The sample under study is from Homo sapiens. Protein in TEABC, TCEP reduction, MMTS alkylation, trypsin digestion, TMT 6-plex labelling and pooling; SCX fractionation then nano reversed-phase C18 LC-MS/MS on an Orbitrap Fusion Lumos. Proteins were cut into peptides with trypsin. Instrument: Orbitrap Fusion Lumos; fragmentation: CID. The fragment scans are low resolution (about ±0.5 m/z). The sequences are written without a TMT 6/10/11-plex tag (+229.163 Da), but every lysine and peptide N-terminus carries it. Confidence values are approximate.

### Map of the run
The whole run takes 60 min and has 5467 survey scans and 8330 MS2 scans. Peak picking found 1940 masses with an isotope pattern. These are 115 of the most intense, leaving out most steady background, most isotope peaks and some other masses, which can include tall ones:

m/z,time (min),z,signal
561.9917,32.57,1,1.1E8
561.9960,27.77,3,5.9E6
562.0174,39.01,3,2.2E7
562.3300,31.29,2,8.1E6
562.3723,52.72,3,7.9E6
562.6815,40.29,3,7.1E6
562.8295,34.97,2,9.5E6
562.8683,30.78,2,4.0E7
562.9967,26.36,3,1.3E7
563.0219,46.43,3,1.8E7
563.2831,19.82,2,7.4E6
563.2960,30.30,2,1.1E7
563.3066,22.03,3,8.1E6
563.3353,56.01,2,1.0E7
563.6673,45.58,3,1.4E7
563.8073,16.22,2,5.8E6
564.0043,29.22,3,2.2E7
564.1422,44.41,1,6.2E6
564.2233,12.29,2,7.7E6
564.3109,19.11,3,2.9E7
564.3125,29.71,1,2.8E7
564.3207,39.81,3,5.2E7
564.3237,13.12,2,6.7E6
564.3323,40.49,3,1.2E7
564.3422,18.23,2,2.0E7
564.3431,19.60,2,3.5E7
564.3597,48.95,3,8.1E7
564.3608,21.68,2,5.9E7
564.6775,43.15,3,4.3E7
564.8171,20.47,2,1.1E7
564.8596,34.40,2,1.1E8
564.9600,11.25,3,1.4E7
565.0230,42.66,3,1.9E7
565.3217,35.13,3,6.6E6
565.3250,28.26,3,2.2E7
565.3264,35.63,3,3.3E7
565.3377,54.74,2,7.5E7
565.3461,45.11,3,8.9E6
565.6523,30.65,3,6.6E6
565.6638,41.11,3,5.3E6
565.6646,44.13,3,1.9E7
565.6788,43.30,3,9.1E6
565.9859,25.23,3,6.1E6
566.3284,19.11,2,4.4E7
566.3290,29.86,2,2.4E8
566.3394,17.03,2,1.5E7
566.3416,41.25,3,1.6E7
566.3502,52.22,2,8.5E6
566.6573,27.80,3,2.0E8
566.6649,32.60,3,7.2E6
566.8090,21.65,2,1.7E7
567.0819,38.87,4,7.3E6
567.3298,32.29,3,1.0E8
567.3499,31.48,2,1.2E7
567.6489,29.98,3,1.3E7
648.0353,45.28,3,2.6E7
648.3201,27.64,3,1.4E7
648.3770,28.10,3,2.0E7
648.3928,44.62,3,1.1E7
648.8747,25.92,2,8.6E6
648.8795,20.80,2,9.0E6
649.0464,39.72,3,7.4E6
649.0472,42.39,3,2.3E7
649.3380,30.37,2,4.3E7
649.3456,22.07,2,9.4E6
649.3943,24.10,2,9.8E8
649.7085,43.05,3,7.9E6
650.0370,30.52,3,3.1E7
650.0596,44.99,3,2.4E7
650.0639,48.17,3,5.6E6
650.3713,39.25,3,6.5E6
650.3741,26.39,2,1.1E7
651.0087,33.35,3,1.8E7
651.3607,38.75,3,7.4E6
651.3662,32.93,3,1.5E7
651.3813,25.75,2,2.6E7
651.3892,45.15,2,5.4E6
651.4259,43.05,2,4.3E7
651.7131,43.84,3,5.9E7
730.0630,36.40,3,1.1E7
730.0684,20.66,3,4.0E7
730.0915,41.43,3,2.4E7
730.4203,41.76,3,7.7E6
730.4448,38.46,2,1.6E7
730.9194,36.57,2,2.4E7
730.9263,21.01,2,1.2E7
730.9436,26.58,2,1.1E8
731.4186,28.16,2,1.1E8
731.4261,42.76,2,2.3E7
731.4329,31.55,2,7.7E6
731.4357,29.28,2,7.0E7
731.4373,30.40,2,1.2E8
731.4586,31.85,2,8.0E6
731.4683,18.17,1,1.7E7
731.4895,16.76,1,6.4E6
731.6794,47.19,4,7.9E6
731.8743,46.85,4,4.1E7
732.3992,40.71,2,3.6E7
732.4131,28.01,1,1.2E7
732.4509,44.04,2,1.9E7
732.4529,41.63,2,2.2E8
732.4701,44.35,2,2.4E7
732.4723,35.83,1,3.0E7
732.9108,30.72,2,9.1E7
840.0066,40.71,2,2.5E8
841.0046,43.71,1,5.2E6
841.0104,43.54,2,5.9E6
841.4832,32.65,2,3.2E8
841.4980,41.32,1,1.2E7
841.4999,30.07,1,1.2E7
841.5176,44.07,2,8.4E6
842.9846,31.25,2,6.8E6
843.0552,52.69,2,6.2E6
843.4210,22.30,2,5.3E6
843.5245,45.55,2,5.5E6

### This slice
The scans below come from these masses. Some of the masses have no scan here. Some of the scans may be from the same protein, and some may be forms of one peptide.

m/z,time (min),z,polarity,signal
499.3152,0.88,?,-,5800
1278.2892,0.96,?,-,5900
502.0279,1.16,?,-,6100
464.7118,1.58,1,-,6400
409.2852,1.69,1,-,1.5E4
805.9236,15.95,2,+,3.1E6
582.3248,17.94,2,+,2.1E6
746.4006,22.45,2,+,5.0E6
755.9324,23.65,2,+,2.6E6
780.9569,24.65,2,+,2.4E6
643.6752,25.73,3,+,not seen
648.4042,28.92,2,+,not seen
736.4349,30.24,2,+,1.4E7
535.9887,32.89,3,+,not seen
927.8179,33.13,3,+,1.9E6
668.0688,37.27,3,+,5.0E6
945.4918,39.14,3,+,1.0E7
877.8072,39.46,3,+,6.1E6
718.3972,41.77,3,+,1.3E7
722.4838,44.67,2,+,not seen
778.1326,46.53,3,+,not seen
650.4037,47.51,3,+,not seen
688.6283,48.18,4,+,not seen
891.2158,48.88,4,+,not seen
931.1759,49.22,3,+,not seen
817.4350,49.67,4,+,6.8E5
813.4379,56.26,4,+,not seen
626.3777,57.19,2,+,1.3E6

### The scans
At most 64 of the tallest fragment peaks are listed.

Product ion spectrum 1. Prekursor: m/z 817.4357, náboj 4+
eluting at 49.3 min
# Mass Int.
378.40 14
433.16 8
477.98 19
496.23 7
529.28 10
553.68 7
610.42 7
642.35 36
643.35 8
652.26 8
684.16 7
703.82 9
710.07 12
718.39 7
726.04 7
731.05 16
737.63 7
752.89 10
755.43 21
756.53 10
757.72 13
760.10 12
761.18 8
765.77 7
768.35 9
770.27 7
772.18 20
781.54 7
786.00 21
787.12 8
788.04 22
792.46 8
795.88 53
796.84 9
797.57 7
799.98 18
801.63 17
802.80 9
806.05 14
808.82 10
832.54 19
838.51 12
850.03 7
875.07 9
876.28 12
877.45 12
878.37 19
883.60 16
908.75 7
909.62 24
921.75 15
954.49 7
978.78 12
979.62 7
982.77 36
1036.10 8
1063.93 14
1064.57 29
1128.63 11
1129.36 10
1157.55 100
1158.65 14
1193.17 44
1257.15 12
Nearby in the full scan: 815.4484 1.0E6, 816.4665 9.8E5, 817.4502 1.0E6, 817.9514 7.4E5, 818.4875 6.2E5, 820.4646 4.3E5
Labelled peaks: y7 877.45, y13++ 760.10, y17++ 982.77, y18++ +Y 1063.93, y19++ +E 1128.63, y19+++ 752.89, y20++ +G 1157.55, y21+++ +A 795.88, b3 +EAV 529.28, b4 +L 642.35, b5 +I 755.43, b6 +Q 883.60, b7 +A 954.49, b14++ 875.07, b4 isotope 643.35, b5 isotope 756.53
Best match: EAVLIQAGEYM(ox)GQLLEQASLHFFVTAR
Confidence: 99%
Alternative assignments: n/a
Protein: Coagulation factor XIII A chain (F13A1, P00488)

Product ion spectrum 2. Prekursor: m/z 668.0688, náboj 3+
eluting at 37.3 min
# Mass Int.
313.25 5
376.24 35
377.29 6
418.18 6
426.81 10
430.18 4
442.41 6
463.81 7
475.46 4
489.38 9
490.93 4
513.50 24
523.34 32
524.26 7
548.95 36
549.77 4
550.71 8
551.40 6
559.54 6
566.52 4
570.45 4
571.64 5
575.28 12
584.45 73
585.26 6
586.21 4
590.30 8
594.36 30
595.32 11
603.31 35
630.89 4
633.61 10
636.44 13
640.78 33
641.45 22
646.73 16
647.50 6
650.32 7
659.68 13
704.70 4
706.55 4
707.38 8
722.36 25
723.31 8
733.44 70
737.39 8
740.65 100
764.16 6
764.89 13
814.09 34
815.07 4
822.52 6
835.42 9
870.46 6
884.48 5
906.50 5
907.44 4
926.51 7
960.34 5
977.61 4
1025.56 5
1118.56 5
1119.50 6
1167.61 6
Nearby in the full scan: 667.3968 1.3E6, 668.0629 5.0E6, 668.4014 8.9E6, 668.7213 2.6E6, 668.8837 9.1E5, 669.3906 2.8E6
Labelled peaks: y1 +K 376.24, y2 +M(ox) 523.34, y3 +A 594.36, y4 +Q 722.36, y5 +L 835.42, y5++ 418.18, y6 +A 906.50, y7 +A 977.61, y7++ 489.38, y10++ +GAV 603.31, y12++ +GG 659.68, b8 926.51, b8++ 463.81, b9 +V 1025.56, b9++ 513.50, b10++ +A 548.95, b11 +A 1167.61, b11++ 584.45, b12++ +L 640.78, b14++ +QA 740.65, b15++ +M(ox) 814.09, y14-H2O++ 764.89, b11-H2O++ 575.28, y1 isotope 377.29, y2 isotope 524.26, y3 isotope 595.32, y4 isotope 723.31
Best match: IIVEGGGAVAALQAM(ox)K
Confidence: 99%
Alternative assignments: n/a
Protein: Armadillo repeat-containing protein 6 (ARMC6, Q6NXE6)

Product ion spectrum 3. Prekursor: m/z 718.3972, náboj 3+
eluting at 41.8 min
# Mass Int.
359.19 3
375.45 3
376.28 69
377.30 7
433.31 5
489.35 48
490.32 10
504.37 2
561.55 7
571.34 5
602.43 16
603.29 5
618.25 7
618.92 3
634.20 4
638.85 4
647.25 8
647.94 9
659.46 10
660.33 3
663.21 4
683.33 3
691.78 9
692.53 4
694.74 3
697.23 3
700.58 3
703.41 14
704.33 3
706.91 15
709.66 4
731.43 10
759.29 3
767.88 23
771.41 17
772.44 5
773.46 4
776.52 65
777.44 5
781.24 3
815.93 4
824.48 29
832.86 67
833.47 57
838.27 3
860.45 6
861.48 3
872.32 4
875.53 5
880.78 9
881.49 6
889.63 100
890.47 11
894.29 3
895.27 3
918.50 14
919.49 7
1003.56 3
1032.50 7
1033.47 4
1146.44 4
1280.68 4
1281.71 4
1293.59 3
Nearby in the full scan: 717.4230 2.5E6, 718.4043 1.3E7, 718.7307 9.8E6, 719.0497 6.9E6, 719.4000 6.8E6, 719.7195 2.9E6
Labelled peaks: y1 +K 376.28, y2 +I 489.35, y3 +L 602.43, y4 +E 731.43, y5 +E 860.45, y8++ +NNM(ox) 618.25, y9++ +F 691.78, b3 +NLN 571.34, b5 +SL 771.41, b6 +F 918.50, b7 +N 1032.50, b9 +NM(ox) 1293.59, b9++ 647.25, b11++ +EE 776.52, b12++ +L 832.86, b13++ +I 889.63, y1-NH3 359.19, y1 isotope 377.30, y2 isotope 490.32, y3 isotope 603.29, b5 isotope 772.44, y5 isotope 861.48, b6 isotope 919.49, b7 isotope 1033.47
Best match: NLNSLFNNM(ox)EELIK
Confidence: 99%
Alternative assignments: n/a
Protein: Kinesin-like protein KIF11 (KIF11, P52732)

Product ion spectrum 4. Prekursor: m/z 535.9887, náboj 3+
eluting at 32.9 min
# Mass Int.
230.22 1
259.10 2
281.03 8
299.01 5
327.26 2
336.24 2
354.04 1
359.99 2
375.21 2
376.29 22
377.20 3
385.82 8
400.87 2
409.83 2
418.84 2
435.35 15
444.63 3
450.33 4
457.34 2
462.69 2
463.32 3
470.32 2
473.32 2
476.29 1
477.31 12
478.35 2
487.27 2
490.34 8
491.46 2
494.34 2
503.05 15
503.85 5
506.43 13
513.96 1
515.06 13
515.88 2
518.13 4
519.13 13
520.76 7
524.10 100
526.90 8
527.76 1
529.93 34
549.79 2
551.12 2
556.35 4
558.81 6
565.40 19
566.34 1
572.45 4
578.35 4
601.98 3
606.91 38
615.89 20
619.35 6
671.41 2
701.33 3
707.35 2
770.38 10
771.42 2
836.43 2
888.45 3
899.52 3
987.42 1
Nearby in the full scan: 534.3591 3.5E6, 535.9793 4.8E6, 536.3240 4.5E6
Labelled peaks: y1 +K 376.29, y2 +T 477.31, y3 +T 578.35, y4 +E 707.35, y5 +E 836.43, y5++ 418.84, y7++ +TV 519.13, b4 671.41, b5 +V 770.38, b5++ 385.82, b6 +E 899.52, b6++ 450.33, b7++ +E 515.06, b8++ +T 565.40, b9++ +T 615.89, b8-H2O++ 556.35, b9-H2O++ 606.91, prec-H2O+++ 529.93, y1 isotope 377.20, y2 isotope 478.35, b5 isotope 771.42
Best match: LLNTVEETTK
Confidence: 99%
Alternative assignments: n/a
Protein: Kinesin-like protein KIF11 (KIF11, P52732)

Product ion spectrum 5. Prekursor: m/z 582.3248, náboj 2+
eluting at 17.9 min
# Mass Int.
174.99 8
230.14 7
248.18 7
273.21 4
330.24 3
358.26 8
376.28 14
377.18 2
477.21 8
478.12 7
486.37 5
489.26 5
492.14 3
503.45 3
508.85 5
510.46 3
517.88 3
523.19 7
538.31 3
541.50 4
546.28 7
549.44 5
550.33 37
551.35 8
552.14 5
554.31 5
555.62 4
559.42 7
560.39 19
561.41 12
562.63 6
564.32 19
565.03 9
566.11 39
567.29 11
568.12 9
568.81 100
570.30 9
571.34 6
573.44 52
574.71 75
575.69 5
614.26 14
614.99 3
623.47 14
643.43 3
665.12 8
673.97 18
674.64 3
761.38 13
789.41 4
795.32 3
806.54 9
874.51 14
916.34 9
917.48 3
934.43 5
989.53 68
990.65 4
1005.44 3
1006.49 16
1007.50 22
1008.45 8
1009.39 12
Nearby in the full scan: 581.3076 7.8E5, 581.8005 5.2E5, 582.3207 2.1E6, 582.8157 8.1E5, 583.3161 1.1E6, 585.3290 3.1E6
Labelled peaks: y1 +R 174.99, y4 +FLD 550.33, y6 +QQ 806.54, b1 +Q 358.26, b2 +Q 486.37, b3 +Q 614.26, b4 +F 761.38, b5 +L 874.51, b6 +D 989.53, y2-NH3 273.21, y6-NH3 789.41, a1 330.24, prec-H2O++ 573.44, y4 isotope 551.35, b6 isotope 990.65
Best match: QQQFLDR
Confidence: 95%
Alternative assignments: n/a
Protein: Transcription factor 20 (TCF20, Q9UGU0)

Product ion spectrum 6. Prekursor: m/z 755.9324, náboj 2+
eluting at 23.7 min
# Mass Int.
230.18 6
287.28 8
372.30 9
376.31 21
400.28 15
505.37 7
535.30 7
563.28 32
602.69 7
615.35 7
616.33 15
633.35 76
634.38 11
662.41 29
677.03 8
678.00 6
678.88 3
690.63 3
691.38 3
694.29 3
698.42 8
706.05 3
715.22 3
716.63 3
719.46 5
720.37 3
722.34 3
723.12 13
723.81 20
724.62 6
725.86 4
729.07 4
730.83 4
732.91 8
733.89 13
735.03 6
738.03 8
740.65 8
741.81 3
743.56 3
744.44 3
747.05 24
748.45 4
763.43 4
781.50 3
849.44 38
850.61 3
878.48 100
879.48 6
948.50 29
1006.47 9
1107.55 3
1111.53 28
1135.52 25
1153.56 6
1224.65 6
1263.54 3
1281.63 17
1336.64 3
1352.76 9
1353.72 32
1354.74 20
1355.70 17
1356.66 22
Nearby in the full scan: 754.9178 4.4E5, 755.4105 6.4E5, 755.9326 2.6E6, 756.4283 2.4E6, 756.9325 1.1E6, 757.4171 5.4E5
Labelled peaks: y1 +K 376.31, y2 +E 505.37, y3 +Q 633.35, y4 +D 748.45, y5 +T 849.44, y6 +V 948.50, y7 +Y 1111.53, y8 +L 1224.65, b1 +G 287.28, b2 +L 400.28, b3 +Y 563.28, b4 +V 662.41, b5 +T 763.43, b6 +D 878.48, b7 +Q 1006.47, b8 +E 1135.52, y3-H2O 615.35, y3-NH3 616.33, a2 372.30, a3 535.30, a8 1107.55, prec-H2O++ 747.05, y3 isotope 634.38, y5 isotope 850.61, b6 isotope 879.48
Best match: GLYVTDQEK
Confidence: 99%
Alternative assignments: n/a
Protein: Calmodulin-regulated spectrin-associated protein 2 (CAMSAP2, Q08AD1)

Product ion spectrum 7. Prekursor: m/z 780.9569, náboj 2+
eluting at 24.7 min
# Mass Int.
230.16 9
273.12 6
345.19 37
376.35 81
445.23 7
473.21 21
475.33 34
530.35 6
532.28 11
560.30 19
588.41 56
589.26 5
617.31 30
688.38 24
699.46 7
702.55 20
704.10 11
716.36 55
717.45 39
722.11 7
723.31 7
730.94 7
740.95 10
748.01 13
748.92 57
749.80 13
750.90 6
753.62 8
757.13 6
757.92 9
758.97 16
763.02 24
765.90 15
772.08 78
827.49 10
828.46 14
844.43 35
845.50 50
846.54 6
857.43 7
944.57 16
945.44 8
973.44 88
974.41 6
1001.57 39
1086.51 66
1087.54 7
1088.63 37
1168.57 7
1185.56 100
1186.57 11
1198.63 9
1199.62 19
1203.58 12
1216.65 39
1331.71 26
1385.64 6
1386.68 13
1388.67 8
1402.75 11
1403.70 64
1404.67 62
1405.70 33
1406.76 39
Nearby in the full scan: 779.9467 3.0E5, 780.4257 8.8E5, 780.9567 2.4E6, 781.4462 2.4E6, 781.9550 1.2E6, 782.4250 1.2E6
Labelled peaks: y1 +K 376.35, y2 +V 475.33, y3 +L 588.41, y4 +E 717.45, y5 +Q 845.50, y6 +V 944.57, y7 +G 1001.57, y8 +S 1088.63, y9 +Q 1216.65, b1 +D 345.19, b2 +Q 473.21, b3 +S 560.30, b4 +G 617.31, b5 +V 716.36, b6 +Q 844.43, b7 +E 973.44, b8 +L 1086.51, b9 +V 1185.56, y5-NH3 828.46, y9-H2O 1198.63, y9-NH3 1199.62, b9-NH3 1168.57, a2 445.23, a3 532.28, a5 688.38, y5-H2O or b6-NH3 827.49, prec-H2O++ 772.08, y5 isotope 846.54, b7 isotope 974.41, b8 isotope 1087.54, b9 isotope 1186.57
Best match: DQSGVQELVK
Confidence: 99%
Alternative assignments: n/a
Protein: Armadillo repeat-containing protein 6 (ARMC6, Q6NXE6)

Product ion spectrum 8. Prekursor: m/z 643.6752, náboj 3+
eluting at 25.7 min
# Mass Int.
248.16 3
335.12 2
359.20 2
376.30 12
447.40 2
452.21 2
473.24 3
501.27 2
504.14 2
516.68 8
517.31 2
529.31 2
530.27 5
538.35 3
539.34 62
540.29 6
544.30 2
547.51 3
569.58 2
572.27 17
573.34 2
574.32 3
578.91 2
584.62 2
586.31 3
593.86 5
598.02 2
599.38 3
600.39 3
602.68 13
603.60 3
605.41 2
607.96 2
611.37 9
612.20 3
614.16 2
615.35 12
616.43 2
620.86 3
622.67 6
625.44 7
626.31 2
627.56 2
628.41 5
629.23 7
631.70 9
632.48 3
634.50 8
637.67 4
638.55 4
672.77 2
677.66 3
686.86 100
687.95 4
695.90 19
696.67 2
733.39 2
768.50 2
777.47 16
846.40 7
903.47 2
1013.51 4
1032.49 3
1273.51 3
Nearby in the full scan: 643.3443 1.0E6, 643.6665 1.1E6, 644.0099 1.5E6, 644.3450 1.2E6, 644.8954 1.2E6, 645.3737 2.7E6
Labelled peaks: y1 +K 376.30, y2 +Y 539.34, b4 733.39, b5 +L 846.40, b6 +G 903.47, b6++ 452.21, b7 +E 1032.49, b8++ +D 574.32, b9++ +G 602.68, b11++ +SV 695.90, b12++ +Y 777.47, b3-H2O 586.31, b11-H2O++ 686.86, y2 isotope 540.29
Best match: VQM(ox)ELGEDGSVYK
Confidence: 99%
Alternative assignments: n/a
Protein: Ral guanine nucleotide dissociation stimulator-like 2 (RGL2, O15211)

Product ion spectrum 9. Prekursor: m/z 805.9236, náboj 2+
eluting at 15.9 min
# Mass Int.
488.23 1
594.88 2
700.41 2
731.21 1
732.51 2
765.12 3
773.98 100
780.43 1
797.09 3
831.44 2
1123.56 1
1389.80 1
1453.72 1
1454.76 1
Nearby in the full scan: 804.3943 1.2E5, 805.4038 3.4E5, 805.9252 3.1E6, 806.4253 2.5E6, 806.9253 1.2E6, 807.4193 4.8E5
Labelled peaks: b2 +EE 488.23, b5 +TIE 831.44, b8++ +KM(ox)Q 732.51, prec-H2O++ 797.09
Best match: EETIEKM(ox)QE
Confidence: 90%
Alternative assignments: n/a
Protein: Large ribosomal subunit protein uL24 (RPL26, P61254)

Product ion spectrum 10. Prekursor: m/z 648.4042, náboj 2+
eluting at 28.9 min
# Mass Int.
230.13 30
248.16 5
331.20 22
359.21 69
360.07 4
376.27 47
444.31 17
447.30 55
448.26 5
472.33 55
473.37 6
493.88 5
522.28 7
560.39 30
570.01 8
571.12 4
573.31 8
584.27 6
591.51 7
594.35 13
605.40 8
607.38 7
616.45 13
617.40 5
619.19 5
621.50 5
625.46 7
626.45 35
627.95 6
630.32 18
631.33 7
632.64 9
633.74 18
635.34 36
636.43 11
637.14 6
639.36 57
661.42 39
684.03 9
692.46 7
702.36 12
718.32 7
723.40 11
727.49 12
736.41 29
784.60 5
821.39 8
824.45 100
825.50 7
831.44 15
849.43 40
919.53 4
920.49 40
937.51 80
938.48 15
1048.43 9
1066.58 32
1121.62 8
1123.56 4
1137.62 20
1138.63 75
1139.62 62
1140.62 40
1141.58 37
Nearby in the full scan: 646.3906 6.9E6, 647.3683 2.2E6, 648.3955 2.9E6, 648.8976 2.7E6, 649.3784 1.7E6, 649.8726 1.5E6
Labelled peaks: y1 +K 376.27, y2 +A 447.30, y3 +L 560.39, y4 +T 661.42, y5 +Y 824.45, y6 +I 937.51, b1 +E 359.21, b2 +I 472.33, b3 +Y 635.34, b4 +T 736.41, b5 +L 849.43, b6 +A 920.49, y6-H2O 919.53, b4-H2O 718.32, b5-H2O 831.44, a1 331.20, a2 444.31, a3 607.38, a5 821.39, prec-H2O++ 639.36, b1 isotope 360.07, y2 isotope 448.26, b2 isotope 473.37, b3 isotope 636.43, y5 isotope 825.50, y6 isotope 938.48
Best match: EIYTLAK
Confidence: 99%
Alternative assignments: n/a
Protein: tRNA:m(4)X modification enzyme TRM13 homolog (TRMT13, Q9NUP7)

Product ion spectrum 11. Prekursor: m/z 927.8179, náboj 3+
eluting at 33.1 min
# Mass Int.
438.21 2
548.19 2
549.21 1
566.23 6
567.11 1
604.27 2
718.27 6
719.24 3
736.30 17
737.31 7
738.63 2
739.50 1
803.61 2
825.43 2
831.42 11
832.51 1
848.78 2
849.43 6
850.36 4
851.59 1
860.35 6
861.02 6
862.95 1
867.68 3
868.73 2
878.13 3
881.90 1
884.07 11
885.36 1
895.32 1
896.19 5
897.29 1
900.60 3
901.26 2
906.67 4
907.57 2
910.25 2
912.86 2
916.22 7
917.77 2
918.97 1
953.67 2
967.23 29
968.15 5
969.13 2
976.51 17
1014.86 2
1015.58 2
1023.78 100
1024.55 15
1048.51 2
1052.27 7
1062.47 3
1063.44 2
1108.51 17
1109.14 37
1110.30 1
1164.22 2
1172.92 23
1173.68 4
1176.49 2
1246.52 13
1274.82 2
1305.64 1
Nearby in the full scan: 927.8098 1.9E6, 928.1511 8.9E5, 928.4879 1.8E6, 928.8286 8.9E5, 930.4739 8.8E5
Labelled peaks: y5 566.23, y7 +GL 736.30, y8 +I 849.43, y10 +NV 1062.47, y13++ +EGK 803.61, y14++ +Q 867.68, b8 1176.49, b13++ 967.23, b14++ +I 1023.78, b15++ +G 1052.27, b16++ +L 1108.51, b17++ +Q 1172.92, b18++ +M(ox) 1246.52, y5-H2O 548.19, y7-H2O 718.27, y8-H2O 831.42, y5 isotope 567.11, y7 isotope 737.31, y8-H2O isotope 832.51, y8 isotope 850.36, y10 isotope 1063.44
Best match: NFSDNQLQEGKNVIGLQM(ox)GTN
Confidence: 99%
Alternative assignments: n/a
Protein: Transgelin-2 (TAGLN2, P37802)

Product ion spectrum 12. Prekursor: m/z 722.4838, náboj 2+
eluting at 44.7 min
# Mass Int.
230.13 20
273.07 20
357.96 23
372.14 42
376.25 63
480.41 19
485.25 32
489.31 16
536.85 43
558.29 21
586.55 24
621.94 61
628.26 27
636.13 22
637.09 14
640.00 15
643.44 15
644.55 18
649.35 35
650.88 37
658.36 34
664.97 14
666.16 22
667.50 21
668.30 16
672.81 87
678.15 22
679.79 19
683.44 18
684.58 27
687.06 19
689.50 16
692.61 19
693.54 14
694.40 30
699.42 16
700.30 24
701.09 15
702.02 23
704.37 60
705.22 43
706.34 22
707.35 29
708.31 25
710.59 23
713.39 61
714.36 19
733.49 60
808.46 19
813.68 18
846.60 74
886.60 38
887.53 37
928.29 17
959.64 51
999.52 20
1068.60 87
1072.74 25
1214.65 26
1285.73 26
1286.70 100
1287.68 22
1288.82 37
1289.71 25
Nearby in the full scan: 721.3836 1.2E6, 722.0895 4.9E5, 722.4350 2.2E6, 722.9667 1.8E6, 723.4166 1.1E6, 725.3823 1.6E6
Labelled peaks: none
Best match: no peptide assigned

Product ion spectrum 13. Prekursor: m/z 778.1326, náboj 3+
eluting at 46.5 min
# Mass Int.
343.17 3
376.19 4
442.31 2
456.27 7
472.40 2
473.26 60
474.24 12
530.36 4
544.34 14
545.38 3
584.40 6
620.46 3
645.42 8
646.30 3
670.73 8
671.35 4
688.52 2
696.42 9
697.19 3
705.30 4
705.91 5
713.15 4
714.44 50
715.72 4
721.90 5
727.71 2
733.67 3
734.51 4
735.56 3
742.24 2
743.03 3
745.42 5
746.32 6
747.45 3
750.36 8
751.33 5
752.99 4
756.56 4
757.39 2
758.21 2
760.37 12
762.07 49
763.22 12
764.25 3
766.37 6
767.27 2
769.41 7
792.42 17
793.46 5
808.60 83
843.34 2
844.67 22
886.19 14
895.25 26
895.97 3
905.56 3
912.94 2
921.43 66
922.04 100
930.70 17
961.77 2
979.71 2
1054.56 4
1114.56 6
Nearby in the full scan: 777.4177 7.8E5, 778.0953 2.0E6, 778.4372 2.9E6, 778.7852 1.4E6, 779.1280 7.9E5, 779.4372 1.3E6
Labelled peaks: y1 +K 376.19, y2 +P 473.26, y3 +A 544.34, y4 +T 645.42, y5 +F 792.42, y6 +I 905.56, y11++ 696.42, y12++ +L 752.99, b3 +QLL 584.40, b7 1054.56, b11++ 714.44, b13++ +IF 844.67, b14++ +T 895.25, b15++ +A 930.70, y2-NH3 456.27, b12-H2O++ 762.07, b14-H2O++ 886.19, b15-H2O++ 921.43, y2 isotope 474.24, y3 isotope 545.38, y4 isotope 646.30, y5 isotope 793.46
Best match: QLLPM(ox)LLQGTSIFTAPK
Confidence: 99%
Alternative assignments: n/a
Protein: Helicase MOV-10 (MOV10, Q9HCE1)

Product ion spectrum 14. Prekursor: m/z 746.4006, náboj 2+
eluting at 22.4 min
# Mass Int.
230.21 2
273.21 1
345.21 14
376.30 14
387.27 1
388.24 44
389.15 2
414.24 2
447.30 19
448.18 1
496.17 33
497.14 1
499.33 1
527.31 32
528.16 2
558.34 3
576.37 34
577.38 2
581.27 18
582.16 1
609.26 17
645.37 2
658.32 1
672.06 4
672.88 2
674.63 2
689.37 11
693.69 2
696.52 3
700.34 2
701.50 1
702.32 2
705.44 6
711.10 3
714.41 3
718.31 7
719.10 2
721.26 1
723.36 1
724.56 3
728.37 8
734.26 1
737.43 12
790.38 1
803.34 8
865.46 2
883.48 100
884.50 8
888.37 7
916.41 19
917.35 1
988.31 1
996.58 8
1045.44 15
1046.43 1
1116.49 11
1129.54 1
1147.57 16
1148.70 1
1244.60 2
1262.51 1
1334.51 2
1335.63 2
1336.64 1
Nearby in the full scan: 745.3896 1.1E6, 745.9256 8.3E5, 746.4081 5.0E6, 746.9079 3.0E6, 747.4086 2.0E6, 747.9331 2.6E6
Labelled peaks: y1 +K 376.30, y2 +A 447.30, b7 1045.44, b8 +A 1116.49, y3-NH3 558.34, b5-NH3 803.34, prec-H2O++ 737.43, y2 isotope 448.18, b7 isotope 1046.43
Best match: ESMENPQAK
Confidence: 90%
Alternative assignments: n/a
Protein: Calmodulin-regulated spectrin-associated protein 2 (CAMSAP2, Q08AD1)

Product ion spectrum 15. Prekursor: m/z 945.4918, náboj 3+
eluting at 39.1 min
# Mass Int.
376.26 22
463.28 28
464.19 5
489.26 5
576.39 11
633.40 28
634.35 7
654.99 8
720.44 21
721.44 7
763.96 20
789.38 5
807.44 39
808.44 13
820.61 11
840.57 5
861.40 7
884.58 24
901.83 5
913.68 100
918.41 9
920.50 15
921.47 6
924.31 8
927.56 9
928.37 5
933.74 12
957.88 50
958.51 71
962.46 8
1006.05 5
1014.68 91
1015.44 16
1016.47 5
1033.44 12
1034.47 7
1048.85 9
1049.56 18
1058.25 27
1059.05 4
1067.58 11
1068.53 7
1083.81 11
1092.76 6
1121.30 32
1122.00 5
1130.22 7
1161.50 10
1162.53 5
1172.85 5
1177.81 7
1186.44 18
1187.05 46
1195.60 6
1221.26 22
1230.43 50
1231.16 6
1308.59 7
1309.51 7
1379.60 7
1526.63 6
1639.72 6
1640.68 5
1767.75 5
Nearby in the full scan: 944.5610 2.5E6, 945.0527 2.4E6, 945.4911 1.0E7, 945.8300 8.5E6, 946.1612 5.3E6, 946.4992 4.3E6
Labelled peaks: y1 +K 376.26, y2 +S 463.28, y3 +L 576.39, y4 +G 633.40, y5 +S 720.44, y6 +S 807.44, y7 +I 920.50, y8 +F 1067.58, y9 +Q 1195.60, b10 1308.59, b11 +A 1379.60, b12 +M(ox) 1526.63, b13 +L 1639.72, b13++ 820.61, b14 +Q 1767.75, b14++ 884.58, b15++ +F 957.88, b16++ +I 1014.68, b17++ +S 1058.25, b19++ +SG 1130.22, b20++ +L 1187.05, b21++ +S 1230.43, y6-H2O 789.38, y8-H2O 1049.56, b17-H2O++ 1048.85, b19-H2O++ 1121.30, b21-H2O++ 1221.26, a7 918.41, b12++ or y12++ 763.96, y2 isotope 464.19, y4 isotope 634.35, y5 isotope 721.44, y6 isotope 808.44, y7 isotope 921.47, y8 isotope 1068.53, b10 isotope 1309.51, b13 isotope 1640.68
Best match: VAMQDATAQM(diox)AM(ox)LQFISSGLSK
Confidence: 30%
Alternative assignments: VAM(diox)QDATAQM(ox)AMLQFISSGLSK 25%; VAM(diox)QDATAQMAM(ox)LQFISSGLSK 15%
Protein: Aconitate hydratase, mitochondrial (ACO2, Q99798), if the peptide is right

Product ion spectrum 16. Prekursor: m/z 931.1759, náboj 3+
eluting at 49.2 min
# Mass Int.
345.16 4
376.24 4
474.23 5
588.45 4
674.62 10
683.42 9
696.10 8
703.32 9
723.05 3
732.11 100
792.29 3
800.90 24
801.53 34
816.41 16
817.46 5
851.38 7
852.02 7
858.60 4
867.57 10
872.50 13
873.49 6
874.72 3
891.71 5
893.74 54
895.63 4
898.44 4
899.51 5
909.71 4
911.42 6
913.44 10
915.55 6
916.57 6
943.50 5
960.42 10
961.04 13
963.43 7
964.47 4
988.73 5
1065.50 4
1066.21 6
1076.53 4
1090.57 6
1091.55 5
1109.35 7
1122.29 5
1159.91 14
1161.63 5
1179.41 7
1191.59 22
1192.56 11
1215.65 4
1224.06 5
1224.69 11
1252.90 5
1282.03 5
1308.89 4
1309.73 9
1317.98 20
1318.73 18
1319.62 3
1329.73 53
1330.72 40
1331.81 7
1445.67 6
Labelled peaks: y7 872.50, y8 +A 943.50, y9 +F 1090.57, y10 +A 1161.63, y12 +PA 1329.73, y14++ +RD 800.90, y15++ +D 858.60, y17++ +FI 988.73, y21++ 1159.91, y22++ +E 1224.06, b1 +D 345.16, b2 +E 474.23, b5 +TGA 703.32, b6 +I 816.41, b7 +F 963.43, b8 +I 1076.53, b9 +D 1191.59, b10++ +R 674.62, b11++ +D 732.11, b14++ +PAA 851.38, b16++ +FA 960.42, b18++ +PI 1065.50, b19++ +L 1122.29, b11-NH3 1445.67, b6 isotope 817.46, y7 isotope 873.49, b7 isotope 964.47, b9 isotope 1192.56, y12 isotope 1330.72
Best match: DETGAIFIDRDPAAFAPILNFLR
Confidence: 99%
Alternative assignments: n/a
Protein: BTB/POZ domain-containing protein KCTD3 (KCTD3, Q9Y597)

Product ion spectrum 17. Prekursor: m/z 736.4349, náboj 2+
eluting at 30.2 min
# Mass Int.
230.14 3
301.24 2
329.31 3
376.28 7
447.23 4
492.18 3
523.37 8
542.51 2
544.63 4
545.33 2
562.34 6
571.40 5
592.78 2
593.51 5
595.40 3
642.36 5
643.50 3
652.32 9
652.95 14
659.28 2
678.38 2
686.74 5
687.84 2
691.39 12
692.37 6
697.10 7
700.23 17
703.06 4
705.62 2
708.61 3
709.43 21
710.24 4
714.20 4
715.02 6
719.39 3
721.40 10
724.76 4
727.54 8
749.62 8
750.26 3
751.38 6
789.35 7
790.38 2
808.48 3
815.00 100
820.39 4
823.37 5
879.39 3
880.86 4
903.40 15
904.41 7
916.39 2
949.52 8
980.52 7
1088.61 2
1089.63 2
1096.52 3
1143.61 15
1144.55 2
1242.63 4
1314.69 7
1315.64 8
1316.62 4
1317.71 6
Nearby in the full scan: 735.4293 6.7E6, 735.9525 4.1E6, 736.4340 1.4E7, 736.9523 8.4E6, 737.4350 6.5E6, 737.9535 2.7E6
Labelled peaks: y1 +K 376.28, y2 +F 523.37, y3 +E 652.32, y4 +V 751.38, y6 +TQ 980.52, y7 +Y 1143.61, b1 +V 329.31, b4 +YTQ 721.40, b5 +V 820.39, b6 +E 949.52, b7 +F 1096.52, a1 301.24, prec-H2O++ 727.54, y7 isotope 1144.55
Best match: VYTQVEFK
Confidence: 99%
Alternative assignments: n/a
Protein: Large ribosomal subunit protein mL40 (MRPL40, Q9NQ50)

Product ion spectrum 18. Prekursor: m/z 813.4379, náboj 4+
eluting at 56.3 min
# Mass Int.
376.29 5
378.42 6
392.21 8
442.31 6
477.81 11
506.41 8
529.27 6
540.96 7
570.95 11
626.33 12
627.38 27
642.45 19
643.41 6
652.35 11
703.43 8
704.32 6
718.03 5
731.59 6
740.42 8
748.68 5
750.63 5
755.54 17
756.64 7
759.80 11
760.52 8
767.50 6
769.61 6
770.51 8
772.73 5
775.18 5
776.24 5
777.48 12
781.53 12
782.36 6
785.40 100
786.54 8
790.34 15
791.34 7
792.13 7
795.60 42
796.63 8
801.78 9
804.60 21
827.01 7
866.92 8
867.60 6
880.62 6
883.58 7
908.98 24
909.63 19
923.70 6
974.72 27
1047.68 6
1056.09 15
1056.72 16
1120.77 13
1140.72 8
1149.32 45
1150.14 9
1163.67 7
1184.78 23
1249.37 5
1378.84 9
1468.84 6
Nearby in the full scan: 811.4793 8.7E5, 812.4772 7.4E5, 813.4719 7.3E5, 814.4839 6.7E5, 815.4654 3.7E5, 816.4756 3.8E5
Against scan 1, this peptide measures about 15.99 Da lighter. The peaks in common include that scan's b3, b4, b5, b6 and y13++. Moved by the same mass, divided by the ion's charge: scan 1's b14++ to 866.92, y17++ to 974.72, y18++ to 1056.09, y19++ to 1120.77, y20++ to 1149.32.
Labelled peaks: y6 740.42, y12++ 703.43, y13++ +L 759.80, y15++ +QL 880.62, y16++ +G 908.98, y17++ +M 974.72, y18++ +Y 1056.09, y19++ +E 1120.77, y20++ +G 1149.32, y21++ +A 1184.78, y21+++ 790.34, b3 +EAV 529.27, b4 +L 642.45, b5 +I 755.54, b6 +Q 883.58, b7++ +A 477.81, b8++ +G 506.41, b9 +E 1140.72, b9++ 570.95, b10++ +Y 652.35, b14++ 866.92, b15++ +L 923.70, b4 isotope 643.41, b5 isotope 756.64
Best match: EAVLIQAGEYMGQLLEQASLHFFVTAR
Confidence: 99%
Alternative assignments: n/a
Protein: Coagulation factor XIII A chain (F13A1, P00488)

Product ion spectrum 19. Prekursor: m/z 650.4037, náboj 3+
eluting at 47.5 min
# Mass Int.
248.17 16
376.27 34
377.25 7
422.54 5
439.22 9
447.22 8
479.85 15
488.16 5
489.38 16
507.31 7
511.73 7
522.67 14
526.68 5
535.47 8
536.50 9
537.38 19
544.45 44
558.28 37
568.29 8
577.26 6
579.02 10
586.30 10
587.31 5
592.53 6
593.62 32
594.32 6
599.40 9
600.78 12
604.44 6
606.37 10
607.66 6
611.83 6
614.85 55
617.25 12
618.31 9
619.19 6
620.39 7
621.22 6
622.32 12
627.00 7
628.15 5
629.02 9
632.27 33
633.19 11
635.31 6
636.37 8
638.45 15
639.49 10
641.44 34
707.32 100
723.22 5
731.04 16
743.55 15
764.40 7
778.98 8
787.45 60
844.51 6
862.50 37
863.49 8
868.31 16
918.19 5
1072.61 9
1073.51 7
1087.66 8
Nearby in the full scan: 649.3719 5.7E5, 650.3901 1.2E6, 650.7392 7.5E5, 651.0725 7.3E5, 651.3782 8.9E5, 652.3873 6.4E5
Labelled peaks: y1 +K 376.27, y2 +L 489.38, y3 +Q 617.25, y4 +M(ox) 764.40, y5++ +L 439.22, y7 +PI 1087.66, y7++ 544.45, y8++ +I 600.78, b6 862.50, b8 +PI 1072.61, b9++ +L 593.62, b11++ +M(ox)Q 731.04, b12++ +L 787.45, y3-H2O 599.40, b6-H2O 844.51, y1 isotope 377.25, b6 isotope 863.49, b8 isotope 1073.51
Best match: TLAFSIPILM(ox)QLK
Confidence: 99%
Alternative assignments: n/a
Protein: Probable ATP-dependent RNA helicase DDX52 (DDX52, Q9Y2R4)

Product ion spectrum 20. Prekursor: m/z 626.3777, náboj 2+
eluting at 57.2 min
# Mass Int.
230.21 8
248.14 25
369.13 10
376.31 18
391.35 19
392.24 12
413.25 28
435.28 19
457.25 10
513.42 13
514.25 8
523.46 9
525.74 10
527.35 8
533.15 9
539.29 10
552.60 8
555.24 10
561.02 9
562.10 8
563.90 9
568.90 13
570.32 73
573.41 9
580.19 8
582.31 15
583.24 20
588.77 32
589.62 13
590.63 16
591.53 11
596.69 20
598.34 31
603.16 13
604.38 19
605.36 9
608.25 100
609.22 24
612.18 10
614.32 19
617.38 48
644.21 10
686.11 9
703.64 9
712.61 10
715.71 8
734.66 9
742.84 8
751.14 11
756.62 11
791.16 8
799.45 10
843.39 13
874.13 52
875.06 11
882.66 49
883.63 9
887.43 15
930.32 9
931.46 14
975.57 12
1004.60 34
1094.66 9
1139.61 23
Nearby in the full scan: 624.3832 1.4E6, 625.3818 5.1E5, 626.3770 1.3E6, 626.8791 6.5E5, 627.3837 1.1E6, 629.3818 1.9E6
Labelled peaks: none
Best match: no reliable match

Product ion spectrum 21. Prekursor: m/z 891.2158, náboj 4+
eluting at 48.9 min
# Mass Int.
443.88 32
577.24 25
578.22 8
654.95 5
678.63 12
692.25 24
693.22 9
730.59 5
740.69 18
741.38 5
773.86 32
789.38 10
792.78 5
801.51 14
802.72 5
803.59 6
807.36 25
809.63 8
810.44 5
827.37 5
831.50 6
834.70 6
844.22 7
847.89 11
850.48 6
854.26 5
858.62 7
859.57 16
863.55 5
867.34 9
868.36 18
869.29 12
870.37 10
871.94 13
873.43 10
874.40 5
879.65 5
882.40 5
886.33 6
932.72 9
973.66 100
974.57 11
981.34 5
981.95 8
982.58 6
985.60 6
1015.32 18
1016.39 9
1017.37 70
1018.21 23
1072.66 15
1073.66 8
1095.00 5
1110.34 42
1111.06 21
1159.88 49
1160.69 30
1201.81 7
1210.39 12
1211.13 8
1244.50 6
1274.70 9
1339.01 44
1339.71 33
Labelled peaks: y5 577.24, y6 +D 692.25, y7 +P 789.38, y8 +P 886.33, y8++ 443.88, y9 +E 1015.32, y11 +TQ 1244.50, y15++ 850.48, y23+++ 873.43, b5 831.50, b7 +LQ 1072.66, b13++ 858.62, b16++ +M(ox)VA 1017.37, b17++ +W 1110.34, b18++ +V 1159.88, b19++ +T 1210.39, b20++ +Q 1274.70, b21++ +E 1339.01, y8-H2O 868.36, y5 isotope 578.22, y6 isotope 693.22, y8-H2O isotope 869.29, y9 isotope 1016.39, b7 isotope 1073.66
Best match: LLDFLLQPPHLQAM(ox)VAWVTQEPPDSGEER
Confidence: 99%
Alternative assignments: n/a
Protein: Serine/threonine-protein phosphatase 6 regulatory subunit 1 (PPP6R1, Q9UPN7)

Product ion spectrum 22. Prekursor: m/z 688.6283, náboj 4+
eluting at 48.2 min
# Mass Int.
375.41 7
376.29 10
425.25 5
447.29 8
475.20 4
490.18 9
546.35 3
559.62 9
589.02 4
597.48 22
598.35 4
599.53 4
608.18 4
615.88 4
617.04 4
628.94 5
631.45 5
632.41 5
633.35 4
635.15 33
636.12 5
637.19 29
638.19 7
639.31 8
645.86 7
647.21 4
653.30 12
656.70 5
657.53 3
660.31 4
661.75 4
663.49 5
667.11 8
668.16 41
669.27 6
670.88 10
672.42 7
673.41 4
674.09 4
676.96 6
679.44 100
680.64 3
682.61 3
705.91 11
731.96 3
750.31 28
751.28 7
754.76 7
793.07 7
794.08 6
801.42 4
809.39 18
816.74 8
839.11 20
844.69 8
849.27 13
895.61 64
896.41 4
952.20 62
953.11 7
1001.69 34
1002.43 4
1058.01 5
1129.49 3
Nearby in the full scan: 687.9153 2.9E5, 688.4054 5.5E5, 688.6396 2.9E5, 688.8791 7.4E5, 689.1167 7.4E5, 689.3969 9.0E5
Labelled peaks: y4 490.18, y5 +M(ox) 637.19, y6 +L 750.31, y7 +V 849.27, b5 801.42, b12++ 839.11, b13++ +L 895.61, b14++ +L 952.20, b15++ +V 1001.69, y5 isotope 638.19, y6 isotope 751.28
Best match: VTEELLTDNRYLLLVLM(ox)DAER
Confidence: 99%
Alternative assignments: n/a
Protein: Signal recognition particle subunit SRP68 (SRP68, Q9UHB9)

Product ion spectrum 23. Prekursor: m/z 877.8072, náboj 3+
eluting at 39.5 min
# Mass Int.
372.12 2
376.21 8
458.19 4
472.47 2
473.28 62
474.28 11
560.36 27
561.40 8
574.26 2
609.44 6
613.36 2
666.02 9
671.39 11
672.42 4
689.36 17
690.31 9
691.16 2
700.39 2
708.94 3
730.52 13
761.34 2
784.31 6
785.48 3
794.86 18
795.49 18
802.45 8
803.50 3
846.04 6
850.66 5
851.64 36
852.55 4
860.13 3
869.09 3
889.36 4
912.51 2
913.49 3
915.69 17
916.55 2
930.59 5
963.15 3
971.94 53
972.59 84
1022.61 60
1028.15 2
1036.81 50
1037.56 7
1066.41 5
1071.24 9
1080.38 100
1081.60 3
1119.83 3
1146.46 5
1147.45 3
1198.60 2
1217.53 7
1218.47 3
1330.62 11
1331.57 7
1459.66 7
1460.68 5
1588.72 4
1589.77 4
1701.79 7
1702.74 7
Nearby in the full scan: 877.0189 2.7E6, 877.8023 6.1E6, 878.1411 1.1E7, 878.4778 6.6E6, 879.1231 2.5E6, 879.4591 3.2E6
Labelled peaks: y1 +K 376.21, y2 +P 473.28, y3 +S 560.36, y4 +E 689.36, y5 +L 802.45, y6 +Q 930.59, b5 761.34, b6 +Q 889.36, b8 +QE 1146.46, b9 +A 1217.53, b9++ 609.44, b10 +L 1330.62, b10++ 666.02, b11 +E 1459.66, b11++ 730.52, b12 +E 1588.72, b12++ 794.86, b13 +L 1701.79, b13++ 851.64, b14++ +Q 915.69, b16++ +LE 1036.81, b17++ +S 1080.38, y4-H2O 671.39, y6-H2O 912.51, y6-NH3 913.49, b17-H2O++ 1071.24, b15++ or y15++ 971.94, y2 isotope 474.28, y4-H2O isotope 672.42, y5 isotope 803.50, b8 isotope 1147.45, b9 isotope 1218.47, b10 isotope 1331.57, b11 isotope 1460.68, b12 isotope 1589.77, b13 isotope 1702.74
Best match: AM(ox)LEAQQEALEELQLESPK
Confidence: 99%
Alternative assignments: n/a
Protein: Large ribosomal subunit protein mL40 (MRPL40, Q9NQ50)

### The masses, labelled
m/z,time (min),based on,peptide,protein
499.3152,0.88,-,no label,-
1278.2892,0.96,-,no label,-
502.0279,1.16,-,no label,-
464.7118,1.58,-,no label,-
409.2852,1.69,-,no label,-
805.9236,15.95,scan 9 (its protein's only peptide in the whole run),EETIEKM(ox)QE,RPL26 (rests on one peptide)
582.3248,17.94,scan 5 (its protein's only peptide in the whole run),QQQFLDR,TCF20 (rests on one peptide)
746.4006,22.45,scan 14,ESMENPQAK,CAMSAP2
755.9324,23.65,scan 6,GLYVTDQEK,CAMSAP2
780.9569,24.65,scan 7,DQSGVQELVK,ARMC6
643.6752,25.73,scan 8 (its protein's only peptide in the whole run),VQM(ox)ELGEDGSVYK,RGL2 (rests on one peptide)
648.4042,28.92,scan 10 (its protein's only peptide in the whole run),EIYTLAK,TRMT13 (rests on one peptide)
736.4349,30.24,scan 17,VYTQVEFK,MRPL40
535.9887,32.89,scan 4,LLNTVEETTK,KIF11
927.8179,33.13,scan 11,NFSDNQLQEGKNVIGLQM(ox)GTN,TAGLN2
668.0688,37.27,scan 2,IIVEGGGAVAALQAM(ox)K,ARMC6
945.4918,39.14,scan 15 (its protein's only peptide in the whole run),VAMQDATAQM(diox)AM(ox)LQFISSGLSK (only a guess),"ACO2, if the peptide is right (rests on one peptide)"
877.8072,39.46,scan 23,AM(ox)LEAQQEALEELQLESPK,MRPL40
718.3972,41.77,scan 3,NLNSLFNNM(ox)EELIK,KIF11
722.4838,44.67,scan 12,no label,-
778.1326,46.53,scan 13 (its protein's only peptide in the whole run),QLLPM(ox)LLQGTSIFTAPK,MOV10 (rests on one peptide)
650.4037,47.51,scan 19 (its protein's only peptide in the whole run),TLAFSIPILM(ox)QLK,DDX52 (rests on one peptide)
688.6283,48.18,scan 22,VTEELLTDNRYLLLVLM(ox)DAER,SRP68
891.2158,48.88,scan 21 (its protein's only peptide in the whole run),LLDFLLQPPHLQAM(ox)VAWVTQEPPDSGEER,PPP6R1 (rests on one peptide)
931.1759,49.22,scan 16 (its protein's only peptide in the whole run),DETGAIFIDRDPAAFAPILNFLR,KCTD3 (rests on one peptide)
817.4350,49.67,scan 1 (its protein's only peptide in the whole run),EAVLIQAGEYM(ox)GQLLEQASLHFFVTAR,F13A1 (rests on one peptide)
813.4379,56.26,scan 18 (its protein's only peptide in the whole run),EAVLIQAGEYMGQLLEQASLHFFVTAR,F13A1 (rests on one peptide)
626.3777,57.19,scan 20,no label,-

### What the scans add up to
- Scans 2 and 7: 2 peptides of Armadillo repeat-containing protein 6 (ARMC6, Q6NXE6). These scans cover residues 336-345 and 407-422 of its 501 residues.
- Scans 3 and 4: 2 peptides of Kinesin-like protein KIF11 (KIF11, P52732). These scans cover residues 499-508 and 537-550 of its 1056 residues.
- Scans 6 and 14: 2 peptides of Calmodulin-regulated spectrin-associated protein 2 (CAMSAP2, Q08AD1). These scans cover residues 111-119 and 850-858 of its 1489 residues.
- Scans 17 and 23: 2 peptides of Large ribosomal subunit protein mL40 (MRPL40, Q9NQ50). These scans cover residues 138-156 and 198-205 of its 206 residues.